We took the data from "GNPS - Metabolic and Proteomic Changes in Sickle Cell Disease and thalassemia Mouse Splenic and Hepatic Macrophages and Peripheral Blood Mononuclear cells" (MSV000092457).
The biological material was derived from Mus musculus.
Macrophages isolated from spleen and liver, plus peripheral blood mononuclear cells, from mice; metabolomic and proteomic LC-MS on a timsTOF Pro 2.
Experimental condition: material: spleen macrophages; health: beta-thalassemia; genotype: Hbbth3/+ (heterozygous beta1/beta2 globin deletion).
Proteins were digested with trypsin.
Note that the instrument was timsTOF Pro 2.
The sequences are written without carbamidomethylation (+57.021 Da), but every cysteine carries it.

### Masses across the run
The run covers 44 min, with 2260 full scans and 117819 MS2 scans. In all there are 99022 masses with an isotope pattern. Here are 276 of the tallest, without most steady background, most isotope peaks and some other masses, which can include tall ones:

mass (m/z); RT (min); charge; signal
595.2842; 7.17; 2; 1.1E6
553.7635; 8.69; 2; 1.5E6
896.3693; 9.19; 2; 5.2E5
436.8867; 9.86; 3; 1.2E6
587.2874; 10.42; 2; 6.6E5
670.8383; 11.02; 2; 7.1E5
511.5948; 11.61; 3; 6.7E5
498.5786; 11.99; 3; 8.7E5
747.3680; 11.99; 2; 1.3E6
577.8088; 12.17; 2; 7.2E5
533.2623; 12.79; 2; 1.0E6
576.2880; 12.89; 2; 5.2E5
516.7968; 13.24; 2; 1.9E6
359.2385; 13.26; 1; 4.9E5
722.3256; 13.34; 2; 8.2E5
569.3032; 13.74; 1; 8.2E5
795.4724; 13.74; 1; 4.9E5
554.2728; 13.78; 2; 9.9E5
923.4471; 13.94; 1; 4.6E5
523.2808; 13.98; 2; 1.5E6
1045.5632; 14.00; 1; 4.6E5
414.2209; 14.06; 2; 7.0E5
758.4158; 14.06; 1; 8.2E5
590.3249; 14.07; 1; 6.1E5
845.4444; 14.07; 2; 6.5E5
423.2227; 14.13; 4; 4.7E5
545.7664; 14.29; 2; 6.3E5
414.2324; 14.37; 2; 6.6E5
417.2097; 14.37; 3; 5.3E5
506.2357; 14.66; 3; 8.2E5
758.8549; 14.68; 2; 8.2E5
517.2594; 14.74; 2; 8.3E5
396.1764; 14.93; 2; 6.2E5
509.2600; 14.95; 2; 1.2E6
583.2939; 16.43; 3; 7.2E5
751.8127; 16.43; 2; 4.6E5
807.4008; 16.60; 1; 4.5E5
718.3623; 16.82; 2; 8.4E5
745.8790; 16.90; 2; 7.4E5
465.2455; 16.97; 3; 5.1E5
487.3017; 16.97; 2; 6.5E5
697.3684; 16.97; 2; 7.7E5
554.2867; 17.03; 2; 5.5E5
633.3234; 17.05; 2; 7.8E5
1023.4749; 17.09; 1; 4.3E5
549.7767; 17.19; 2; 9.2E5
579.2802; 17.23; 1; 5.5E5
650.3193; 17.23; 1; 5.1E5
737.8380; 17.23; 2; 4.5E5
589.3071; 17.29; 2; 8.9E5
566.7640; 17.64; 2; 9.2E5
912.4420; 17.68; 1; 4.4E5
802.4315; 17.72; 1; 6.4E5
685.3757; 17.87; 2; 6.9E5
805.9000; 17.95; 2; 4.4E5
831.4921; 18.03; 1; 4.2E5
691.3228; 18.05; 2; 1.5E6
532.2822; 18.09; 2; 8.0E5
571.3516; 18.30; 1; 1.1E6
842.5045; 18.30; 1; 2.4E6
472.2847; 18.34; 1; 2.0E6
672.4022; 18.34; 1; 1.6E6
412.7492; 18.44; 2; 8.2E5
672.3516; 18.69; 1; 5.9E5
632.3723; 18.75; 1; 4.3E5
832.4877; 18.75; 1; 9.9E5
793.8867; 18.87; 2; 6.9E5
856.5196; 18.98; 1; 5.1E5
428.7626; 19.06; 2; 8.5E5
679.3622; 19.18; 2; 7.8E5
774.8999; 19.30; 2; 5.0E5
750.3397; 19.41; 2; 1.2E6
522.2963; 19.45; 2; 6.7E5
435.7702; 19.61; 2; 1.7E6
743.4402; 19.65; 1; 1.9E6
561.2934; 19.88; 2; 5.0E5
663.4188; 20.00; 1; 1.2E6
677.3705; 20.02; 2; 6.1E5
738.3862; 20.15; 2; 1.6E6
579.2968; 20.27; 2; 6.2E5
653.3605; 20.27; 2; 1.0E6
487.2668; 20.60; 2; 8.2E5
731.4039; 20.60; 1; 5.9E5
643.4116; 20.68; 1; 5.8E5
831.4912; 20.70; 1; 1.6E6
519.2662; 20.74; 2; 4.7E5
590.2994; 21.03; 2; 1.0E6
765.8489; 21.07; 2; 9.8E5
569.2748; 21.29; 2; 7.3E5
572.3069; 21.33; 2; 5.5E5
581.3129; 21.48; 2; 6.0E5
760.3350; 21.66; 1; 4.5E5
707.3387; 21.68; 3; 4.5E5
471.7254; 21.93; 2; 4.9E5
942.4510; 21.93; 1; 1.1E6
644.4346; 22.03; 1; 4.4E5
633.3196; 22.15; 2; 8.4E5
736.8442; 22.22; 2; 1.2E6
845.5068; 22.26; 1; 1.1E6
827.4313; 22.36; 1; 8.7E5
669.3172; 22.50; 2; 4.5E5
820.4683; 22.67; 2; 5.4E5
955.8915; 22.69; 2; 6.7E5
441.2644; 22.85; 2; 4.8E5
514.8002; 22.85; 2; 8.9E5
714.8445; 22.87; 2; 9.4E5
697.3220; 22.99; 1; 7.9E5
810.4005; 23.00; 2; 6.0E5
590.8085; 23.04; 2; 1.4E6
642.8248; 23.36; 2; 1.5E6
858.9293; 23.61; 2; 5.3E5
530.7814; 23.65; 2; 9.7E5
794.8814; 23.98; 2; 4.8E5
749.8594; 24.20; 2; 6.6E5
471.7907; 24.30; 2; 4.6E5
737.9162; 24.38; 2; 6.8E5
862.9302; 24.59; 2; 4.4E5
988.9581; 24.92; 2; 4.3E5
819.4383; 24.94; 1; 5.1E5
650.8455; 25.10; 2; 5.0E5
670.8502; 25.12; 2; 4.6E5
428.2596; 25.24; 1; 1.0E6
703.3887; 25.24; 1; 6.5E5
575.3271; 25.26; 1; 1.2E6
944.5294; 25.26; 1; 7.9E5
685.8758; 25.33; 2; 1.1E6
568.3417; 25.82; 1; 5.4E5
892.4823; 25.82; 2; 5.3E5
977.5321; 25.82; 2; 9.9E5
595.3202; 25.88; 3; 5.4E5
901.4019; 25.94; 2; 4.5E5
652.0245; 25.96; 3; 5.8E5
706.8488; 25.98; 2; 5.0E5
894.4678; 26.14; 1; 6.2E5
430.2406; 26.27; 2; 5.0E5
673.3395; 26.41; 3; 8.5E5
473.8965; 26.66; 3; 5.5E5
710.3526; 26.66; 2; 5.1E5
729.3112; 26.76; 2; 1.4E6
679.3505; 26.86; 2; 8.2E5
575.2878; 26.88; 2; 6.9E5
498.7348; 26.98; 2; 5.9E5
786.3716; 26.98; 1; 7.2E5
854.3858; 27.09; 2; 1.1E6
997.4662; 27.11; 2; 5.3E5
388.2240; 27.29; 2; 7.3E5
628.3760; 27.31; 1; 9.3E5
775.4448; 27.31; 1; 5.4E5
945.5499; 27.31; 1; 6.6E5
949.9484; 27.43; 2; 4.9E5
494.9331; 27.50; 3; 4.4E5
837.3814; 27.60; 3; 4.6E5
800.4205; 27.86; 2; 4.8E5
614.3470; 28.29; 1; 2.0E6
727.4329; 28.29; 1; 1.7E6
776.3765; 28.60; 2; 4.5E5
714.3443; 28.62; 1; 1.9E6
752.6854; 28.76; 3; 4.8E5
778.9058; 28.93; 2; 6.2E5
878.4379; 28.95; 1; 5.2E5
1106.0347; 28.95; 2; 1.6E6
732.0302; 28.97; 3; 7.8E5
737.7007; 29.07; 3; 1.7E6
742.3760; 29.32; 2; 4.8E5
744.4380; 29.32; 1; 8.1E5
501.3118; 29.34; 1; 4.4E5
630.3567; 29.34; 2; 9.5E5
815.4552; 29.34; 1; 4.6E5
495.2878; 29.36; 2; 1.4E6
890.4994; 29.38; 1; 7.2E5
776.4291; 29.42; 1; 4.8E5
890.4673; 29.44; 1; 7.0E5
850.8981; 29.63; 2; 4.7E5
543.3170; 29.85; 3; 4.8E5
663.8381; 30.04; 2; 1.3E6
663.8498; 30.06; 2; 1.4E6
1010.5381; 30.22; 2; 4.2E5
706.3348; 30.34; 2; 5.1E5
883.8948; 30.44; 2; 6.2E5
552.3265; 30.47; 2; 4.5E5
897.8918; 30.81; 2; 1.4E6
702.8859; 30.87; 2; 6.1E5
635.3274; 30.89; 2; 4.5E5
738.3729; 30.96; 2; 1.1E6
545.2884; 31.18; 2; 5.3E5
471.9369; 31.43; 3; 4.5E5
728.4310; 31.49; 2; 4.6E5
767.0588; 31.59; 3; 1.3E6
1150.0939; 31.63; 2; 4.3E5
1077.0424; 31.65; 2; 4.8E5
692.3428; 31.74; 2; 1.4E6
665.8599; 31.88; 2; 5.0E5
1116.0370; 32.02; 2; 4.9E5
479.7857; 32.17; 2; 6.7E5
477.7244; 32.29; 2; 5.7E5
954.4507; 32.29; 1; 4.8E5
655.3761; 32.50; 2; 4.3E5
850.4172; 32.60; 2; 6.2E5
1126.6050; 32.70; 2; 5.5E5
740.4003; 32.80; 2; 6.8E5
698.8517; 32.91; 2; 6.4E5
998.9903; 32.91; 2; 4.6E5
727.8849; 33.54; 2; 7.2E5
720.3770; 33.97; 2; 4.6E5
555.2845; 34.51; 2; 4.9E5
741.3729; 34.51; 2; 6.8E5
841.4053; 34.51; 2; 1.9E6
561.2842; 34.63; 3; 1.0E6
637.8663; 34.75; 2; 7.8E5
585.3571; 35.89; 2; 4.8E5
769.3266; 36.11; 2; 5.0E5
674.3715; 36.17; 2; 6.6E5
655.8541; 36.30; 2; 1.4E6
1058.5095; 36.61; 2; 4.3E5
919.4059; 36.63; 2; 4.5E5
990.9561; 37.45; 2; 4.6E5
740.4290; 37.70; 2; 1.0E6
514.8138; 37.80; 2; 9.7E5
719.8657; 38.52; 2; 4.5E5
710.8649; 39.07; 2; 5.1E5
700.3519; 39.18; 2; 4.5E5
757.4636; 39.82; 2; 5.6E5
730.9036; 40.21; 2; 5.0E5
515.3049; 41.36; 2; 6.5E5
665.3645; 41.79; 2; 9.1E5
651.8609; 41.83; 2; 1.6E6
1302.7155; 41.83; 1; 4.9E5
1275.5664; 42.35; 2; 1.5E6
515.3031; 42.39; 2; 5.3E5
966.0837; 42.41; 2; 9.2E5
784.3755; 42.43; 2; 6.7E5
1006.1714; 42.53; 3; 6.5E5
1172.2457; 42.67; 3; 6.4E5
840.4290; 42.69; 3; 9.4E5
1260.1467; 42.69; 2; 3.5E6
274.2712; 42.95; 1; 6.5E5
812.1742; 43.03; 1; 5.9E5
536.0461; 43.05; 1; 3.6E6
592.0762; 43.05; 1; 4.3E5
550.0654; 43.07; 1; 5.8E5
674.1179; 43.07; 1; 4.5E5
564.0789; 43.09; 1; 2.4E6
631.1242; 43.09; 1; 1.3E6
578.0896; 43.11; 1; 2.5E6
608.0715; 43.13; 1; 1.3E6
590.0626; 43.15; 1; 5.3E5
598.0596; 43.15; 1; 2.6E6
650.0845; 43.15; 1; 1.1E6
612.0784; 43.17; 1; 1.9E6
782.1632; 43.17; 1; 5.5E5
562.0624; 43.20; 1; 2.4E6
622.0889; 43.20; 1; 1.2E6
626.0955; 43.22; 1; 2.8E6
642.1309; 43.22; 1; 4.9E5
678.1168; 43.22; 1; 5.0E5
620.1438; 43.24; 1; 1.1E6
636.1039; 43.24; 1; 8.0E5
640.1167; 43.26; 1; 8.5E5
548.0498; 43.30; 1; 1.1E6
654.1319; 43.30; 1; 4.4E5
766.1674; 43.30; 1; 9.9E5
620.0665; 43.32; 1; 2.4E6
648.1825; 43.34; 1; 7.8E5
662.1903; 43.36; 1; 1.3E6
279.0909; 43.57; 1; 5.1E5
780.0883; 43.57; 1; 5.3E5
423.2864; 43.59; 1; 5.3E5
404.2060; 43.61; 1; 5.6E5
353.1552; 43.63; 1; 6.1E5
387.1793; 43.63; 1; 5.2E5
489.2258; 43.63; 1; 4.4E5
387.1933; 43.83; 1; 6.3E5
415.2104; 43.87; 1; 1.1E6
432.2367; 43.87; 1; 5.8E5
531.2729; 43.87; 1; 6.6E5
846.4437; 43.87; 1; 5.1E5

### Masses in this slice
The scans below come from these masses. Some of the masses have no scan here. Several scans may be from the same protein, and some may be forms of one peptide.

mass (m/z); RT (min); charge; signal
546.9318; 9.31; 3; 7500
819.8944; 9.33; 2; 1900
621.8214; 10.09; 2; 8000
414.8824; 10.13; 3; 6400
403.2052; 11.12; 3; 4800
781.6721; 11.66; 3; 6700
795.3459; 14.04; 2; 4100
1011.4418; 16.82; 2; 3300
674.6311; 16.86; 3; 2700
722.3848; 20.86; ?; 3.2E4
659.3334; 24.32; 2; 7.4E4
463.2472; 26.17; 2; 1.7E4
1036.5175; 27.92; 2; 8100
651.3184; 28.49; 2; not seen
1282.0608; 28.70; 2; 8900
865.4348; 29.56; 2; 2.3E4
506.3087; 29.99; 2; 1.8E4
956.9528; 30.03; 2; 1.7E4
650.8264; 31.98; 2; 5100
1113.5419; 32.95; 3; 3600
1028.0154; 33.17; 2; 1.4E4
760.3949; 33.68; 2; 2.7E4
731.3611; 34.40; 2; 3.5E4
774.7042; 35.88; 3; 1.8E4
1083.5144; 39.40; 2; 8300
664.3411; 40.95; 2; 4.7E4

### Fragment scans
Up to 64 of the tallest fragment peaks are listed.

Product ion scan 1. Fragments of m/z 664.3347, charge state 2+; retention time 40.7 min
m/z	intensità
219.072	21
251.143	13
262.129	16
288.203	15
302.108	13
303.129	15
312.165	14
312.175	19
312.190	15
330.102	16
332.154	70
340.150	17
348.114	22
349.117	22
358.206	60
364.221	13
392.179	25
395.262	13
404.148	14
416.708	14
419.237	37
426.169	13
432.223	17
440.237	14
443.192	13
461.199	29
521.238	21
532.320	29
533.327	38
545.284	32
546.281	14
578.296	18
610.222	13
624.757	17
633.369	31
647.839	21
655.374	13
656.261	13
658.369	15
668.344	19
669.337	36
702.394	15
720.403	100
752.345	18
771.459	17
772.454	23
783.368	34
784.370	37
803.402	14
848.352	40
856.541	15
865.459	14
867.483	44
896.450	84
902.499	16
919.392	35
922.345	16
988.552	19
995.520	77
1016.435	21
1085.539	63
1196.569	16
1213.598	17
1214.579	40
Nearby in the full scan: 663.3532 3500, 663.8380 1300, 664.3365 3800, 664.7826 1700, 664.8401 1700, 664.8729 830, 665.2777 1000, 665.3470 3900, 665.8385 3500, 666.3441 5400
Possible identities:
#1 LEW[+31.9898]FSTLFPR (90%)
Peak identities:
  419.237 y3+
  532.320 y4+
  633.369 y5+
  720.403 y6+
  867.483 y7+
  1085.539 y8+
  1214.579 y9+
  461.199 b3+
  702.394 y6-H2O+
  1196.569 y9-H2O+
  443.192 b3-H2O+

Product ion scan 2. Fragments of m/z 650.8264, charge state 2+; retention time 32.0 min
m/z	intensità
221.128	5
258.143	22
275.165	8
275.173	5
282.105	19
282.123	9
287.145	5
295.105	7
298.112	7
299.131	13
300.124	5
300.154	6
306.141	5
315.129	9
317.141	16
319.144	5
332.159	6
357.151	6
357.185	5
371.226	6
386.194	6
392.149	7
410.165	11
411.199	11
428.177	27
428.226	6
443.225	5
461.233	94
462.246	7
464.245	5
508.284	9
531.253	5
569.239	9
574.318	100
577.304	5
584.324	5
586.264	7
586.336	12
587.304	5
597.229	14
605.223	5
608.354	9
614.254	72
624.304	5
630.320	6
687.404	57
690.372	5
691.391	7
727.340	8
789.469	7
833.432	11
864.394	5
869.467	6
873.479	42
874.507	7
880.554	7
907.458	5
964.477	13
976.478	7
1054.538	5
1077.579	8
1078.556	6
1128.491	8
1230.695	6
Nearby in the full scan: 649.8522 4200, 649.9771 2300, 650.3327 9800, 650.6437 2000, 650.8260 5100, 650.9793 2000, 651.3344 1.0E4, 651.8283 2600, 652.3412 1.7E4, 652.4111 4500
Possible identities:
#1 [-17.0265]-QTSQWLLGEQK (99%)
Peak identities:
  275.173 y2+
  461.233 y4+
  574.318 y5+
  687.404 y6+
  873.479 y7+
  428.177 b4+
  614.254 b5+
  727.340 b6+
  258.143 y2-NH3+
  443.225 y4-H2O+
  282.105 b3-H2O+
  410.165 b4-H2O+
  597.229 b5-NH3+
  586.264 a5+
  300.154 internal-LGE
  315.129 internal-GEQ
  428.226 internal-QWL

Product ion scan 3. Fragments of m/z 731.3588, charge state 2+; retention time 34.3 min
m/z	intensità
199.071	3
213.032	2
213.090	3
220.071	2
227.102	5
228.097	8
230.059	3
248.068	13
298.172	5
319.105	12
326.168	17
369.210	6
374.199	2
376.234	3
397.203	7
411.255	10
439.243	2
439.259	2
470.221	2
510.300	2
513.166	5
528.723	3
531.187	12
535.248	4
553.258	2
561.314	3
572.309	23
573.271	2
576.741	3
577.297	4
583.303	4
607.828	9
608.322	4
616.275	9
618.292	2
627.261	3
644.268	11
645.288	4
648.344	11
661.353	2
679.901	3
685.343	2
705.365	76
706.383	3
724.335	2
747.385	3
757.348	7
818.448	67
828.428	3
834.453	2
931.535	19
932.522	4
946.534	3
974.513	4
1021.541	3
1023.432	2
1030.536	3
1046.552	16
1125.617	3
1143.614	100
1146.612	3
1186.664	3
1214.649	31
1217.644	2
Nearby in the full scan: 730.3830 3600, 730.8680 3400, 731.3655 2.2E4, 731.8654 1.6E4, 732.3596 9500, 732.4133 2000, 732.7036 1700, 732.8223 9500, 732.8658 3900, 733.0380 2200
Possible identities:
#1 SCAPDIIGSWSLR (99%)
Peak identities:
  561.314 y4+
  648.344 y5+
  705.365 y6+
  818.448 y7+
  931.535 y8+
  1046.552 y9+
  1143.614 y10+
  572.309 y10++
  1214.649 y11+
  607.828 y11++
  248.068 b2+
  319.105 b3+
  531.187 b5+
  644.268 b6+
  757.348 b7+
  230.059 b2-H2O+
  616.275 a6+
  326.168 internal-PDI
  397.203 internal-APDI
  583.303 internal-PDIIGS

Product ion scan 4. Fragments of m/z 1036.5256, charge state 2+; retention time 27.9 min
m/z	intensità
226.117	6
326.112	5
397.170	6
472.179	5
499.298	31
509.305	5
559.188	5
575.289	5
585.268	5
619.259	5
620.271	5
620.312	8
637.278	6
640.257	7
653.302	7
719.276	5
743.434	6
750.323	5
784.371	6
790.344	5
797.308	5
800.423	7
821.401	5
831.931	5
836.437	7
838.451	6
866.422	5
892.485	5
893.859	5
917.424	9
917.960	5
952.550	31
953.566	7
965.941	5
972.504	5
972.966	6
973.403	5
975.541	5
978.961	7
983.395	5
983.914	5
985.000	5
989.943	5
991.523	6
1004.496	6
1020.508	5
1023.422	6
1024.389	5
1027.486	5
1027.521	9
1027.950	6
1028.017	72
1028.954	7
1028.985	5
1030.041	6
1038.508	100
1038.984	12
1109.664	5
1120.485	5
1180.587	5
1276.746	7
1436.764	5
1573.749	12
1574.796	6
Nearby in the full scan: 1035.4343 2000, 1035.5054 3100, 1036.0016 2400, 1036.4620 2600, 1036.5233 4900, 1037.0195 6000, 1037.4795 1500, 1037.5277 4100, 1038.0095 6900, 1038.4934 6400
Possible identities:
#1 QCLSFCPAGVPIKDPNIR (90%)
Peak identities:
  499.298 y4+
  952.550 y8+
  1276.746 y12+
  1436.764 y13+
  892.485 y16++
  972.504 y17++
  1120.485 b10+
  1573.749 b14+
  472.179 b4-NH3+
  619.259 b5-NH3+
  1027.521 parent-H2O++
  1028.017 parent-NH3++
  226.117 internal-PAG

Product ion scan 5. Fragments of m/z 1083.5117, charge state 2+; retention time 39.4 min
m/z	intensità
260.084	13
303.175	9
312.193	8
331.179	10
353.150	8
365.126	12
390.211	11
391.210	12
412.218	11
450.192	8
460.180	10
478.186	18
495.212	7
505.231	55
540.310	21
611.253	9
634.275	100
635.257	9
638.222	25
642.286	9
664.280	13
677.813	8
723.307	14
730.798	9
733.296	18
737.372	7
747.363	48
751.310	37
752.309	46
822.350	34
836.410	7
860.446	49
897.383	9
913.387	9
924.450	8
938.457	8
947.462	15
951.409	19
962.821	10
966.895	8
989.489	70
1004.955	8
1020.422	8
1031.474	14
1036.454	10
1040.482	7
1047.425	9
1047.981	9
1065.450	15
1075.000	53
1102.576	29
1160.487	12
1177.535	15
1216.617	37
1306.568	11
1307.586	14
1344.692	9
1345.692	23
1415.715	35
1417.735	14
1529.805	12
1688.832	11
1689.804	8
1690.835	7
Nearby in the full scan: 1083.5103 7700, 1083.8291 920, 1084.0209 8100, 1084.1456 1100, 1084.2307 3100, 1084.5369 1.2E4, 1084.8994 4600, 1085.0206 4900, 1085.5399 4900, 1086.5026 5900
Possible identities:
#1 ASDGFCIAQNIELIEDSQR (99%)
Peak identities:
  303.175 y2+
  390.211 y3+
  505.231 y4+
  634.275 y5+
  747.363 y6+
  860.446 y7+
  989.489 y8+
  1102.576 y9+
  1216.617 y10+
  1344.692 y11+
  1415.715 y12+
  1688.832 y14+
  1047.981 y18++
  478.186 b5+
  638.222 b6+
  751.310 b7+
  822.350 b8+
  1177.535 b11+
  1306.568 b12+
  836.410 y14-NH3++
  938.457 y16-NH3++
  460.180 b5-H2O+
  733.296 b7-H2O+
  1047.425 b10-NH3+
  1160.487 b11-NH3+
  1075.000 parent-NH3++
  365.126 internal-GFC

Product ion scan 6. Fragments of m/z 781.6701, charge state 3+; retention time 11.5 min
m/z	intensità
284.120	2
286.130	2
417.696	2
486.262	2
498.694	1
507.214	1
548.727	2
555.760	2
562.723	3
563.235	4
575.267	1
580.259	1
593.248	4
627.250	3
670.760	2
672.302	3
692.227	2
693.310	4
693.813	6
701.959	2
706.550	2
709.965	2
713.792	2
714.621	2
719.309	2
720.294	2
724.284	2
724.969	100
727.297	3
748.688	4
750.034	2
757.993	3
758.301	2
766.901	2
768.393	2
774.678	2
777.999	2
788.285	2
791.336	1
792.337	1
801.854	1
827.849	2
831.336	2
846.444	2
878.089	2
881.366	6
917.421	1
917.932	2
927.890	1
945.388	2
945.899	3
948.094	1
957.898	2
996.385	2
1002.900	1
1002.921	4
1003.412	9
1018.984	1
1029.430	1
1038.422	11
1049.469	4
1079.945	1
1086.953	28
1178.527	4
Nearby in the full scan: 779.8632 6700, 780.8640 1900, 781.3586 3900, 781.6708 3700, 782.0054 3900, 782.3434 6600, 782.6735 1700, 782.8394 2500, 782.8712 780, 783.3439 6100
Possible identities:
#1 AVPADQCSEAHQESIQCQER (90%)
Peak identities:
  1049.469 y8+
  693.310 y11++
  881.366 y14++
  945.388 y15++
  1002.900 y16++
  1038.422 y17++
  1086.953 y18++
  724.969 y18+++
  757.993 y19+++
  1029.430 b10+
  580.259 y9-H2O++
  792.337 y13-H2O++
  693.813 y11++ isotope

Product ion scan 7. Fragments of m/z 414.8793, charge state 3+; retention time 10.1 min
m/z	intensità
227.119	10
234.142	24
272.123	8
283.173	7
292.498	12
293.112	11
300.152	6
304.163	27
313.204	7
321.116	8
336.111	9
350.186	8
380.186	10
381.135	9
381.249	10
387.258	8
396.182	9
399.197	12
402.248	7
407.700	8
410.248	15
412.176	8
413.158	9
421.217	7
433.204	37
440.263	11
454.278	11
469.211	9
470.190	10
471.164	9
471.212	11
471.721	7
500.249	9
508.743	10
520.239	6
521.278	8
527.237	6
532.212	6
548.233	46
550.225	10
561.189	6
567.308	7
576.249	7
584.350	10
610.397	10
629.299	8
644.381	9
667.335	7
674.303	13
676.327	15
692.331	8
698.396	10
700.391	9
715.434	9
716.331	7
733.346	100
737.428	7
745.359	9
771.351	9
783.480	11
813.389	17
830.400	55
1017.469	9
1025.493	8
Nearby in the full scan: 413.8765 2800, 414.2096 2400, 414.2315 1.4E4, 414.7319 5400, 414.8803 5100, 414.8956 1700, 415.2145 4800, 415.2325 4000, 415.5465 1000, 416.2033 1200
Possible identities:
#1 IIGEPGKDEER (99%)
Peak identities:
  304.163 y2+
  433.204 y3+
  548.233 y4+
  676.327 y5+
  733.346 y6+
  830.400 y7+
  567.308 b6+

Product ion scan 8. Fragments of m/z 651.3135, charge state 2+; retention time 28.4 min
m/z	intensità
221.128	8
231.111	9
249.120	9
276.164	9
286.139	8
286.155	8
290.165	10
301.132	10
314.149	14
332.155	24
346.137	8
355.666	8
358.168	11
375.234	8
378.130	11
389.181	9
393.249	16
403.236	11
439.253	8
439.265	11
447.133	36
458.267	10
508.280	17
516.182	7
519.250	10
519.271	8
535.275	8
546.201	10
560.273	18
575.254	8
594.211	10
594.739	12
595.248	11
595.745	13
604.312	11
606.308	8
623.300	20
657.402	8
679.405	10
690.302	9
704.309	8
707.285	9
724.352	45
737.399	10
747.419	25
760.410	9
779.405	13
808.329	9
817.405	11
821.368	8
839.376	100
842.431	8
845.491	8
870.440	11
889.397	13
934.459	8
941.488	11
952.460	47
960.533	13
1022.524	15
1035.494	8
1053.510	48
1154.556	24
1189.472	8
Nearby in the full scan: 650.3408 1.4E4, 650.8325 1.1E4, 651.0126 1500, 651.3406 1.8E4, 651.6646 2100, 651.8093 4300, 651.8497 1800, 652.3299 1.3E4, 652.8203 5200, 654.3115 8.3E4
Possible identities:
#1 FTTLDTDDFVK (99%)
Peak identities:
  393.249 y3+
  508.280 y4+
  623.300 y5+
  724.352 y6+
  839.376 y7+
  952.460 y8+
  1053.510 y9+
  1154.556 y10+
  249.120 b2+
  821.368 y7-H2O+
  934.459 y8-H2O+
  1035.494 y9-H2O+
  231.111 b2-H2O+
  560.273 b5-H2O+
  221.128 a2+
  378.130 internal-DDF
  447.133 internal-DTDD

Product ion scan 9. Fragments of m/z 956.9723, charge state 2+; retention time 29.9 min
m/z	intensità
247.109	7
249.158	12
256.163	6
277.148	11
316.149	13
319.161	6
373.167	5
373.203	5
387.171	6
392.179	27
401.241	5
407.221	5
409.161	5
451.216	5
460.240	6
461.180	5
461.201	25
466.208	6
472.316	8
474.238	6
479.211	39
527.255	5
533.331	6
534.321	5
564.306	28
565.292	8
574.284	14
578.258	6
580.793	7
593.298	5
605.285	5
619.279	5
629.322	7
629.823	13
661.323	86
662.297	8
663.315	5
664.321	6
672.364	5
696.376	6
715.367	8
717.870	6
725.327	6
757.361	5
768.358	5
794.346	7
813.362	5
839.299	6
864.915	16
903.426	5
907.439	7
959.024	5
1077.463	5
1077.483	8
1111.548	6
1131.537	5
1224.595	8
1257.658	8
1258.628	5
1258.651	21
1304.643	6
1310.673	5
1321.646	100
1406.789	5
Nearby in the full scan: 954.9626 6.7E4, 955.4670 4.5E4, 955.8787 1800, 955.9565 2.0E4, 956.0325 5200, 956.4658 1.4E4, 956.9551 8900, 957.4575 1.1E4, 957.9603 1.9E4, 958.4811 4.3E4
Possible identities:
#1 YLDSIPPGQFM[+15.9949]DSSLVK (90%)
Peak identities:
  533.331 y5+
  1224.595 y11+
  1321.646 y12+
  661.323 y12++
  717.870 y13++
  392.179 b3+
  479.211 b4+
  527.255 y9-NH3++
  1304.643 y12-NH3+
  461.201 b4-H2O+
  574.284 b5-H2O+
  249.158 a2+
  451.216 a4+
  316.149 internal-LDS

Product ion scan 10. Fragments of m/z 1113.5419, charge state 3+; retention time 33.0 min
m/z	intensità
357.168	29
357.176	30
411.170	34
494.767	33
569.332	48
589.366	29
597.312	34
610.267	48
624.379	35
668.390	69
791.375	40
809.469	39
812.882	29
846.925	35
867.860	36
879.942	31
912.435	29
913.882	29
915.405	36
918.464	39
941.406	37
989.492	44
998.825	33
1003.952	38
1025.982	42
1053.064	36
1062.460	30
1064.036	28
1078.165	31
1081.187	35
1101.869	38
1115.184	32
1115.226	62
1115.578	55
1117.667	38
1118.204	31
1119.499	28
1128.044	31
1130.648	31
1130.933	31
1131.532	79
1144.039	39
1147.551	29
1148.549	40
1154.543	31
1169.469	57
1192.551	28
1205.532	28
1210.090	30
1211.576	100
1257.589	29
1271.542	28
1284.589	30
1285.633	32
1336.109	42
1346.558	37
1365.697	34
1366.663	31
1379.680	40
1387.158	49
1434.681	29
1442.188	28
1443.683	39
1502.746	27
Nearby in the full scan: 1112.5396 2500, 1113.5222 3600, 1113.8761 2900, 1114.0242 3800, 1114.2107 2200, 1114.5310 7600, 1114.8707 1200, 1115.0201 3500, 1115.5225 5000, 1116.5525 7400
Possible identities:
#1 VQEVLVSAEEETEHPGNSATEALPLVPS[+79.9663]PTK (55%)
#2 VQEVLVSAEEETEHPGNSATEALPLVPSPT[+79.9663]K (5%)
Localization is not certain.
Peak identities for the first candidate:
  918.464 y8+
  879.942 y17++
  1128.044 y21++
  1192.551 y22++
  1336.109 y25++
  1442.188 y27++
  357.176 b3+
  569.332 b5+
  668.390 b6+
  1443.683 b13+
  1003.952 b19++
  1154.543 b22++
  1365.697 b26++
  1119.499 y21-NH3++

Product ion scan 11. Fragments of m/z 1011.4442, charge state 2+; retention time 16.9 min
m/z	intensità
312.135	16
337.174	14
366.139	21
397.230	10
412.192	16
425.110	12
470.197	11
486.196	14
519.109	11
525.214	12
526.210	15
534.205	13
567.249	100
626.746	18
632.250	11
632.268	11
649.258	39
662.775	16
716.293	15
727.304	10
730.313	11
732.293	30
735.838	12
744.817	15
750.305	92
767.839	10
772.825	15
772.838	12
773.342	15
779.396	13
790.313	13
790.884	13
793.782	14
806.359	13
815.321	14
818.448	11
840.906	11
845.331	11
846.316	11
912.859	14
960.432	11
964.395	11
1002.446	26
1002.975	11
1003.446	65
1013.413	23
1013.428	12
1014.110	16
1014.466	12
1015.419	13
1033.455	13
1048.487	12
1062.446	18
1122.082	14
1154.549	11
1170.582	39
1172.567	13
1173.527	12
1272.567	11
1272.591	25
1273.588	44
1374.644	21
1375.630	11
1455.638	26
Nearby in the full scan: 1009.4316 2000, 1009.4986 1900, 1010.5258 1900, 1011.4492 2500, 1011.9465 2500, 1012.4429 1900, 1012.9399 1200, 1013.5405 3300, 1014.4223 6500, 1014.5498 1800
Possible identities:
#1 SHSSSYTPLSGSTYPEGQH (90%)
Peak identities:
  470.197 y4+
  567.249 y5+
  730.313 y6+
  1062.446 y10+
  1272.591 y12+
  312.135 b3+
  486.196 b5+
  649.258 b6+
  750.305 b7+
  960.432 b9+
  1455.638 b14+
  732.293 b7-H2O+
  1173.527 b12-H2O+
  767.839 b15-H2O++
  1002.446 parent-H2O++

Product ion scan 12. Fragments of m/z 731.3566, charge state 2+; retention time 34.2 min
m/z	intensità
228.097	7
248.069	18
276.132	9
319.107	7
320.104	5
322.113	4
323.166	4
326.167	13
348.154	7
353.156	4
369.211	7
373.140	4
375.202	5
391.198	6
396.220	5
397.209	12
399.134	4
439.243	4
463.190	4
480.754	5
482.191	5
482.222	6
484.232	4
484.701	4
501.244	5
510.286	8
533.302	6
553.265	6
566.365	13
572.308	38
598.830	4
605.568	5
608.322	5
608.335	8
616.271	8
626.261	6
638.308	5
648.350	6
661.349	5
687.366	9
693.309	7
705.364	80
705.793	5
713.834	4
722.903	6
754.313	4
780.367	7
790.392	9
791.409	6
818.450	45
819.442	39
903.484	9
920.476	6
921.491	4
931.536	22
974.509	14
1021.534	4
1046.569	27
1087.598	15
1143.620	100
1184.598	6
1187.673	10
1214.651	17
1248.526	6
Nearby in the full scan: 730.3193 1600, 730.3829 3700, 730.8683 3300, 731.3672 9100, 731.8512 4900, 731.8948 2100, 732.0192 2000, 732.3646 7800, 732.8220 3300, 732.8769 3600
The same precursor as scan 3 and at about the same time. Recurring here: scan 3's y5+, y6+, y7+, y8+, y9+, y10+, y10++ and y11+.
Possible identities:
#1 SCAPDIIGSWSLR (99%)
Peak identities:
  648.350 y5+
  705.364 y6+
  818.450 y7+
  931.536 y8+
  1046.569 y9+
  1143.620 y10+
  572.308 y10++
  1214.651 y11+
  248.069 b2+
  319.107 b3+
  687.366 y6-H2O+
  598.830 y11-H2O++
  626.261 b6-H2O+
  397.209 internal-APDI

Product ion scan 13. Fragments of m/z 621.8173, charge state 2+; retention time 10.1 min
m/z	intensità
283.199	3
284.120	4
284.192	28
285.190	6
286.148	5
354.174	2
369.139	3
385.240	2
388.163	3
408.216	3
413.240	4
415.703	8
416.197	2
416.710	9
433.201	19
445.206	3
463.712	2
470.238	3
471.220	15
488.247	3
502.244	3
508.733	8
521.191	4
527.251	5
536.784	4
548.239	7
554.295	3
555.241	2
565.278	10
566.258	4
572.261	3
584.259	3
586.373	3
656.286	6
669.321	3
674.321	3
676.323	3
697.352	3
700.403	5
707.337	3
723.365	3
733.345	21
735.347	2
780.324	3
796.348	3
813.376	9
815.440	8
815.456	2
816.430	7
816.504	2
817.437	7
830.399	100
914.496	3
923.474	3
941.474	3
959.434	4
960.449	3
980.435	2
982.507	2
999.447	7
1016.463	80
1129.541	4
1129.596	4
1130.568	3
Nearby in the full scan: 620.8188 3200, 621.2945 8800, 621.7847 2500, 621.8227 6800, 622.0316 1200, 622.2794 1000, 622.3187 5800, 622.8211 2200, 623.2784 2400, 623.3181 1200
Same neutral mass as scan 7, in a different charge state and at about the same time. Shared peaks include that scan's y3+, y4+, y5+, y6+ and y7+.
Possible identities:
#1 IIGEPGKDEER (99%)
Peak identities:
  433.201 y3+
  548.239 y4+
  676.323 y5+
  733.345 y6+
  830.399 y7+
  415.703 y7++
  959.434 y8+
  1016.463 y9+
  508.733 y9++
  1129.541 y10+
  565.278 y10++
  284.192 b3+
  413.240 b4+
  470.238 b9++
  286.148 y2-H2O+
  813.376 y7-NH3+
  471.220 y8-H2O++
  999.447 y9-NH3+
  385.240 a4+
  656.286 internal-PGKDEE

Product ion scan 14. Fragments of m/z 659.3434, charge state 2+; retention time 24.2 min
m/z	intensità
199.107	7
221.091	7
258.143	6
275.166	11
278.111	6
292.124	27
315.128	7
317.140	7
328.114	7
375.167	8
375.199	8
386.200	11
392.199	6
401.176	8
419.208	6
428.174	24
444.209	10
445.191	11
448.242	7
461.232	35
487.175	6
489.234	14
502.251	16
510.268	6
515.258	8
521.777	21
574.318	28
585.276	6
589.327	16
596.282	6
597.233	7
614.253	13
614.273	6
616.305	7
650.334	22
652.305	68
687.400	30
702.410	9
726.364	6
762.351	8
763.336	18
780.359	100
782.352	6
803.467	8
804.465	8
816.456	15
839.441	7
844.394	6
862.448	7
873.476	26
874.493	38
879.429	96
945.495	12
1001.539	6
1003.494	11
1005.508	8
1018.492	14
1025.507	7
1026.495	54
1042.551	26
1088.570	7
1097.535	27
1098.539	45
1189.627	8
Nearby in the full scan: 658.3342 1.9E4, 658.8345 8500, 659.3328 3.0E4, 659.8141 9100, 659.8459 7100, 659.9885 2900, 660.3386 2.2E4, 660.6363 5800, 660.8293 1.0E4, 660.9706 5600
Compared with scan 2, this peptide measures about 17.03 Da heavier. The peaks in common include scan 2's y4+, y5+, y6+ and y7+.
Possible identities:
#1 QTSQWLLGEQK (99%)
Peak identities:
  461.232 y4+
  574.318 y5+
  687.400 y6+
  873.476 y7+
  1001.539 y8+
  1088.570 y9+
  1189.627 y10+
  317.140 b3+
  258.143 y2-NH3+
  386.200 y3-H2O+
  444.209 y4-NH3+
  428.174 b4-NH3+
  614.253 b5-NH3+
  726.364 b6-H2O+
  839.441 b7-H2O+
  1025.507 b9-H2O+
  1026.495 b9-NH3+
  650.334 parent-H2O++
  315.128 internal-GEQ
  515.258 internal-SQWL
Another precursor seems to contribute: YNPENLATLER (2+), giving b2+ 278.111, b3+ 375.167, y5+ 589.327, y6+ 702.410, y7+ 816.456, y8+ 945.495, y9+ 1042.551

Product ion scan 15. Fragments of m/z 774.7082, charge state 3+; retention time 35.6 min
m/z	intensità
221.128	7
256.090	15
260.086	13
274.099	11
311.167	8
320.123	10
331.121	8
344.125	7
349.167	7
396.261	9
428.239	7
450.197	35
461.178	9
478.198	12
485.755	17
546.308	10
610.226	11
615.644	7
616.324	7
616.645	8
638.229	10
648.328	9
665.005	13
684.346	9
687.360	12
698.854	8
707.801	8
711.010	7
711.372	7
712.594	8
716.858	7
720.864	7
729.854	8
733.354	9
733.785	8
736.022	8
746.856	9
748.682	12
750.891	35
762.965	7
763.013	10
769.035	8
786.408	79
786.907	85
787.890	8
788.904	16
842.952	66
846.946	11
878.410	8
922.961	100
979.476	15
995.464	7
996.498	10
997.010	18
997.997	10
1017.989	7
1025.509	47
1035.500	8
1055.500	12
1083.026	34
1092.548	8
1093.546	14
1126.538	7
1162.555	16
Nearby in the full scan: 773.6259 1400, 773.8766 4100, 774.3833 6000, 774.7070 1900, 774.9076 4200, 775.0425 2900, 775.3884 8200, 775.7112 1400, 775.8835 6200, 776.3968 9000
Against scan 5, this peptide measures about 156.09 Da heavier. Shared peaks include scan 5's b5+ and b6+. Shifted by that mass: scan 5's y3+ to 546.308 (y4+ here).
Possible identities:
#1 ASDGFCIAQNIELIEDSQRR (90%)
Peak identities:
  546.308 y4+
  750.891 y12++
  786.408 y13++
  842.952 y14++
  922.961 y15++
  996.498 y16++
  274.099 b3+
  331.121 b4+
  478.198 b5+
  638.229 b6+
  256.090 b3-H2O+
  450.197 a5+
  610.226 a6+
  769.035 parent-NH3+++
  260.086 internal-SDG
  320.123 internal-DGF
  786.907 y13++ isotope

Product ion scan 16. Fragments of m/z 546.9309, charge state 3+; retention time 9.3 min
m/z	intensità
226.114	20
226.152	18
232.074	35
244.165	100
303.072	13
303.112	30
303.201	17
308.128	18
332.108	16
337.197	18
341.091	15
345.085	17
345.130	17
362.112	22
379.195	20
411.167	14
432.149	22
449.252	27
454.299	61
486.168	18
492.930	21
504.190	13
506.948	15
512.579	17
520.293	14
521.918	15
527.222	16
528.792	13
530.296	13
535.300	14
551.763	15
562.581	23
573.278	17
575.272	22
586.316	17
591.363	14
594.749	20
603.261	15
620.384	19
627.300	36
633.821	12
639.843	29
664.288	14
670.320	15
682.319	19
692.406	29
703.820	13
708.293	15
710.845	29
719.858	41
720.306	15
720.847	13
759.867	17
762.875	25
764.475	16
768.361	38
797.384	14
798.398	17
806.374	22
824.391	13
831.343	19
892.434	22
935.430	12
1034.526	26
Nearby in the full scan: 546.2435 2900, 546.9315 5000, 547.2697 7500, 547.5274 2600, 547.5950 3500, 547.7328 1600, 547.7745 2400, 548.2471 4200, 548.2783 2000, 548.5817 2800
Possible identities:
#1 NSCAAEDKATHPLPK (99%)
Peak identities:
  244.165 y2+
  454.299 y4+
  591.363 y5+
  692.406 y6+
  762.875 y14++
  362.112 b3+
  504.190 b5+
  226.152 y2-H2O+
  710.845 y13-NH3++
  345.085 b3-NH3+
  303.112 internal-CAA
  449.252 internal-THPL

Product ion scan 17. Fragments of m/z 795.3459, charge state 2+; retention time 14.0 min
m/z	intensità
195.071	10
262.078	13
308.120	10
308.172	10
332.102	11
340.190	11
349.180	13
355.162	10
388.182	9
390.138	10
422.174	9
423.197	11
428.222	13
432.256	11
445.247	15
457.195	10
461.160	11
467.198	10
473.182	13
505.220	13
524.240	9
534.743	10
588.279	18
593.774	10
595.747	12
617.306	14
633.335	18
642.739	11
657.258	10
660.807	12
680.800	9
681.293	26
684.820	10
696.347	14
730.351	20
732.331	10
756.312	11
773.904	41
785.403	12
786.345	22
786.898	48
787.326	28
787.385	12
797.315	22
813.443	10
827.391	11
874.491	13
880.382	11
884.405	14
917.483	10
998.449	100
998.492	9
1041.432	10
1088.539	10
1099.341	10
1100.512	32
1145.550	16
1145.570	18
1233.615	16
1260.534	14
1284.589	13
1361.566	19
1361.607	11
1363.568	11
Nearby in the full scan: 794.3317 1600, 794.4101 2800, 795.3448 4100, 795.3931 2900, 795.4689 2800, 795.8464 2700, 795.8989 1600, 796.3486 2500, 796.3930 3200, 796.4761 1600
Possible identities:
#1 TQTCTGGGDYSLSSR (90%)
Peak identities:
  349.180 y3+
  827.391 y7+
  884.405 y8+
  998.449 y10+
  680.800 y13++
  445.247 y4-NH3+
  473.182 b4-H2O+
  786.345 parent-H2O++

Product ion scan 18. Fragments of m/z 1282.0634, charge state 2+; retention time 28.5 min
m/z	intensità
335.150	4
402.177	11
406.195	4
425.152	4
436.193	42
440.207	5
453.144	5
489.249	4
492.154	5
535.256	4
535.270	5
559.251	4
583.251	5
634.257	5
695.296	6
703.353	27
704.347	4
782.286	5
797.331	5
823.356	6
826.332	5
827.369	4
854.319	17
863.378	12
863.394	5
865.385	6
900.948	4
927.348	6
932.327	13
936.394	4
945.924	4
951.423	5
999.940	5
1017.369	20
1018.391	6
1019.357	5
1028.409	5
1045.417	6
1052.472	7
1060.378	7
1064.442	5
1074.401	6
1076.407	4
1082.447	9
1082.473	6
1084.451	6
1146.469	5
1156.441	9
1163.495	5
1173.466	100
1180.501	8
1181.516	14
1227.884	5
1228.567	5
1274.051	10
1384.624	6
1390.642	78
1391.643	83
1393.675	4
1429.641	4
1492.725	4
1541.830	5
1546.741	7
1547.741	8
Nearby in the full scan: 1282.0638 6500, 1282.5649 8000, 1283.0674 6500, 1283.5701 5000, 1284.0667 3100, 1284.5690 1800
Possible identities:
#1 LQCYECYGVPIETSCPAVTCR (99%)
Peak identities:
  335.150 y2+
  436.193 y3+
  535.270 y4+
  703.353 y6+
  863.394 y7+
  1180.501 y10+
  1390.642 y12+
  1546.741 y14+
  999.940 y17++
  402.177 b3+
  854.319 b6+
  1017.369 b7+
  1074.401 b8+
  1173.466 b9+
  1163.495 y10-NH3+
  1156.441 b9-NH3+
  453.144 internal-CYE
  1391.643 y12+ isotope
  1547.741 y14+ isotope

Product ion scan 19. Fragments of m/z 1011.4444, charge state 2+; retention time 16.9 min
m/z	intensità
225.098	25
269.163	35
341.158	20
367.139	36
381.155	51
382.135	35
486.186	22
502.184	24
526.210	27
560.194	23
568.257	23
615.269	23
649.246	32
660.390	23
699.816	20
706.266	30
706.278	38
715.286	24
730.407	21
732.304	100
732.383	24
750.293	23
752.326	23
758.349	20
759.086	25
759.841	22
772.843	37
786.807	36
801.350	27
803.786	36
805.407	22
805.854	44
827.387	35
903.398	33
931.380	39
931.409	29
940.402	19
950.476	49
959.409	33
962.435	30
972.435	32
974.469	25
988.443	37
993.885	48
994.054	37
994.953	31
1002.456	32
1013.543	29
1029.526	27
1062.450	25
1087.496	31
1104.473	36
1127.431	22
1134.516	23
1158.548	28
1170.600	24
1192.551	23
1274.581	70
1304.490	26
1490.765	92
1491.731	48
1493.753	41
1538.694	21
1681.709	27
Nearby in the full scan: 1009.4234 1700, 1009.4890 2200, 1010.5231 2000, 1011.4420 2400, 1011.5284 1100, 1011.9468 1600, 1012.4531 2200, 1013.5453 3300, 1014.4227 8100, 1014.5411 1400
The same precursor as scan 11 and at about the same time. Shared peaks include that scan's b5+, b6+, b7+ and y10+.
Possible identities:
#1 SHSSSYTPLSGSTYPEGQH (90%)
Peak identities:
  341.158 y3+
  1062.450 y10+
  225.098 b2+
  486.186 b5+
  649.246 b6+
  750.293 b7+
  1104.473 b11+
  1681.709 b16+
  759.841 y14-H2O++
  959.409 y18-NH3++

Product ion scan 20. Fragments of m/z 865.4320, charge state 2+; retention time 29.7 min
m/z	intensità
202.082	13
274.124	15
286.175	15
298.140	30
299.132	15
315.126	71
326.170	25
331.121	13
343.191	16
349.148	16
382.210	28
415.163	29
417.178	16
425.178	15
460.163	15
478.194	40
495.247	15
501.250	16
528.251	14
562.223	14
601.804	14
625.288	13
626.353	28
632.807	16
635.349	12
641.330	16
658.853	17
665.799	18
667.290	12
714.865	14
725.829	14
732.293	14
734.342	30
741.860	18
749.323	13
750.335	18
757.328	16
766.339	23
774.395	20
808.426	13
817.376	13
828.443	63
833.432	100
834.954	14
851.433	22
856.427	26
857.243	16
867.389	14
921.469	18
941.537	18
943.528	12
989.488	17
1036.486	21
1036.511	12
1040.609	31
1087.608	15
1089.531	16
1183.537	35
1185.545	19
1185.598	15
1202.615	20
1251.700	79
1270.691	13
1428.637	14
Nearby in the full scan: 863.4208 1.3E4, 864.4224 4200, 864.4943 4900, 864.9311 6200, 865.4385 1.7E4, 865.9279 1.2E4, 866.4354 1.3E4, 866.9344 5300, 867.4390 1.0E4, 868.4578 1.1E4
Possible identities:
#1 [-17.0265]-QVM[+15.9949]GLITHTDSPYIR (90%)
Peak identities:
  635.349 y5+
  851.433 y7+
  1089.531 y9+
  1202.615 y10+
  601.804 y10++
  415.163 b4+
  528.251 b5+
  641.330 b6+
  1185.598 y10-NH3+
  833.432 parent-CH4SO++
  856.427 parent-H2O++
Another precursor seems to contribute: NAEYPVNLPVEDIQK (2+), giving b3+ 315.126, b4+ 478.194, y7+ 828.443, y11+ 1251.700

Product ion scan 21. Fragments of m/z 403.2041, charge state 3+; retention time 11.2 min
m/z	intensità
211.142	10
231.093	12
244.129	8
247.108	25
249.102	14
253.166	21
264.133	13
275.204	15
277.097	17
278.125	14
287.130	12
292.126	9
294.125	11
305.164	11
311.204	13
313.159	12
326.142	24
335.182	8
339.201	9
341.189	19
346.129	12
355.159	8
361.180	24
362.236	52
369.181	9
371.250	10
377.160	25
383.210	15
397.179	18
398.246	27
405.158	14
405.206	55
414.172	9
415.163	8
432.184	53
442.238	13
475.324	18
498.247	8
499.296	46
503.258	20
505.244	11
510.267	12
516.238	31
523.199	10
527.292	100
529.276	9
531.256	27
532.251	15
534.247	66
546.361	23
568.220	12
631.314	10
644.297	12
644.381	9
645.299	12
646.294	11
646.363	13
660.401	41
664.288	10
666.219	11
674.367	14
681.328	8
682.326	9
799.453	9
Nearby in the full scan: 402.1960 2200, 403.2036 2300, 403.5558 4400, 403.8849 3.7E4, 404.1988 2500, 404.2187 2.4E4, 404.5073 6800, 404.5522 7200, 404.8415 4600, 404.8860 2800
Possible identities:
#1 LRQEFETER (98%)
Peak identities:
  405.206 y3+
  534.247 y4+
  681.328 y5+
  398.246 b3+
  527.292 b4+
  674.367 b5+
  287.130 y2-NH3+
  516.238 y4-H2O+
  664.288 y5-NH3+
  397.179 y6-NH3++
  253.166 b2-NH3+
  510.267 b4-NH3+
  499.296 a4+
  646.363 a5+

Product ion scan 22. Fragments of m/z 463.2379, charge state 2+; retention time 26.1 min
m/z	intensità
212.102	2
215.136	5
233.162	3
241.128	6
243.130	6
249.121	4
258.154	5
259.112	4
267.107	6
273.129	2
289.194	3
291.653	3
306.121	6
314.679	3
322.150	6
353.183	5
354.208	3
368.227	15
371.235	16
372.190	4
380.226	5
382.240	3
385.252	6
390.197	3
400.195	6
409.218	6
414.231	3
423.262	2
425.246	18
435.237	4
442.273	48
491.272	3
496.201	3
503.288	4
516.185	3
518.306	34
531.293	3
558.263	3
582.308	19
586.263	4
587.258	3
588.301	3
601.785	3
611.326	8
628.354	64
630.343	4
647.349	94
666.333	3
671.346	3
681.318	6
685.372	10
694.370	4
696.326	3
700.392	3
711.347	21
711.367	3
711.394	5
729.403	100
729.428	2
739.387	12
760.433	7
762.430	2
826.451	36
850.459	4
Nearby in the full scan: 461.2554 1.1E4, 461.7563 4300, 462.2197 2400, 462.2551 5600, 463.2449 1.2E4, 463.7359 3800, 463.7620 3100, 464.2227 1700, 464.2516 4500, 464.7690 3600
Possible identities:
#1 TLEFLM[+15.9949]R (90%)
Peak identities:
  322.150 y2+
  435.237 y3+
  582.308 y4+
  291.653 y4++
  711.347 y5+
  215.136 b2+
  258.154 y2-CH4SO+
  371.235 y3-CH4SO+
  518.306 y4-CH4SO+
  647.349 y5-CH4SO+
  760.433 y6-CH4SO+

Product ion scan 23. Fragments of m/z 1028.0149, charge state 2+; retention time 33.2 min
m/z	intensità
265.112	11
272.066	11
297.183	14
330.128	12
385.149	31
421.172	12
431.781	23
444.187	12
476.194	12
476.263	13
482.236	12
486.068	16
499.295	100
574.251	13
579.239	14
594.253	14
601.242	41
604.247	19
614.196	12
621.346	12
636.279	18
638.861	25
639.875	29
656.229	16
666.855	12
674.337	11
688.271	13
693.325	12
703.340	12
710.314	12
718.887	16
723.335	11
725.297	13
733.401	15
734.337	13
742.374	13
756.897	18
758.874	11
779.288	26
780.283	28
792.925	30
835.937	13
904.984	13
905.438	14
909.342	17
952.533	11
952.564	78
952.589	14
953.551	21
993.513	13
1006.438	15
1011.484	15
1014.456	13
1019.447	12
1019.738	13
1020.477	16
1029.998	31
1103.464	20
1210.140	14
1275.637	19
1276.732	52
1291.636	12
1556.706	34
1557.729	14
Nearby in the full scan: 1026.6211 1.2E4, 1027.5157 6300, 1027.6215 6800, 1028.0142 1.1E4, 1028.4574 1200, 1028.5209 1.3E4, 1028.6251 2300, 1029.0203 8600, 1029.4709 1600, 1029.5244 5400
Relative to scan 4, this peptide measures about 17.02 Da lighter. The peaks in common include that scan's y4+, y8+ and y12+. Shifted by that mass: that scan's b10+ to 1103.464, b14+ to 1556.706.
Possible identities:
#1 [-17.0265]-QCLSFCPAGVPIKDPNIR (90%)
Peak identities:
  499.295 y4+
  952.564 y8+
  1276.732 y12+
  638.861 y12++
  718.887 y13++
  835.937 y15++
  272.066 b2+
  385.149 b3+
  779.288 b6+
  1103.464 b10+
  1556.706 b14+
  601.242 b5-H2O+
  476.194 internal-FCPA

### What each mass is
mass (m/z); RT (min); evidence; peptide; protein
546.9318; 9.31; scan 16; NSCAAEDKATHPLPK; Gatm
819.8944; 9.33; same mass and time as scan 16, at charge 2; NSCAAEDKATHPLPK; Gatm
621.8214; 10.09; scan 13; IIGEPGKDEER; Arhgap30
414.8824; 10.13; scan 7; IIGEPGKDEER; Arhgap30
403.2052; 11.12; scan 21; LRQEFETER; Arhgap30
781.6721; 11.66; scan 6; AVPADQCSEAHQESIQCQER; Hemgn
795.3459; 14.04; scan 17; TQTCTGGGDYSLSSR; Arhgap30
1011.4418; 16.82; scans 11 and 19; SHSSSYTPLSGSTYPEGQH; H2-DMb1
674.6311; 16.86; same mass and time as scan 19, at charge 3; SHSSSYTPLSGSTYPEGQH; H2-DMb1
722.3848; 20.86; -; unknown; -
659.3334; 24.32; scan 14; QTSQWLLGEQK; Hemgn
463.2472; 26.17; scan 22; TLEFLM[+15.9949]R; Arhgap30 (or a close relative)
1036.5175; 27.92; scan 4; QCLSFCPAGVPIKDPNIR; Ly6c2
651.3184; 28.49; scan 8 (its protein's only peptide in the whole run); FTTLDTDDFVK; Ttc7a (rests on one peptide)
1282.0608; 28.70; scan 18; LQCYECYGVPIETSCPAVTCR; Ly6c2 (or a close relative)
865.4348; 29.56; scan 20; [-17.0265]-QVM[+15.9949]GLITHTDSPYIR; Prpf38b
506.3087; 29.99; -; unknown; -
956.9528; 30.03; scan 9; YLDSIPPGQFM[+15.9949]DSSLVK; Cdk1
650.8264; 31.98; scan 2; [-17.0265]-QTSQWLLGEQK; Hemgn
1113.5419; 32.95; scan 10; VQEVLVSAEEETEHPGNSATEALPLVPS[+79.9663]PTK (uncertain); Hemgn, if the peptide is right
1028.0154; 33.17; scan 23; [-17.0265]-QCLSFCPAGVPIKDPNIR; Ly6c2
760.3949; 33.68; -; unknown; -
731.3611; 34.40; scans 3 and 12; SCAPDIIGSWSLR; Hemgn
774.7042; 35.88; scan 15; ASDGFCIAQNIELIEDSQRR; Ly6c2 (or a close relative)
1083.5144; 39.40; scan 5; ASDGFCIAQNIELIEDSQR; Ly6c2 (or a close relative)
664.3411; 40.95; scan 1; LEW[+31.9898]FSTLFPR; Prpf38b

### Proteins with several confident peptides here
- Scans 1 and 20: 2 peptides of Pre-mRNA-splicing factor 38B (Prpf38b, Q80SY5). These scans cover residues 145-159 and 212-221 of its 542 residues.
- Scans 2, 3, 6, 12 and 14: 3 peptides of Hemogen (Hemgn, Q9ERZ0). These scans cover residues 23-35, 51-61 and 128-147 of its 503 residues. Scan 10 may belong here too.
- Scans 4, 5, 15, 18 and 23: 4 peptides of Lymphocyte antigen 6C2 (Ly6c2, P0CW03). These scans cover residues 27-67 and 73-90 of its 131 residues. 3 of the peptides could also come from a close relative.
- Scans 7, 13, 17, 21 and 22: 4 peptides of Rho GTPase-activating protein 30 (Arhgap30, Q640N3). These scans cover residues 66-74, 144-150, 739-749 and 1018-1032 of its 1101 residues. 1 of the peptides could also come from a close relative.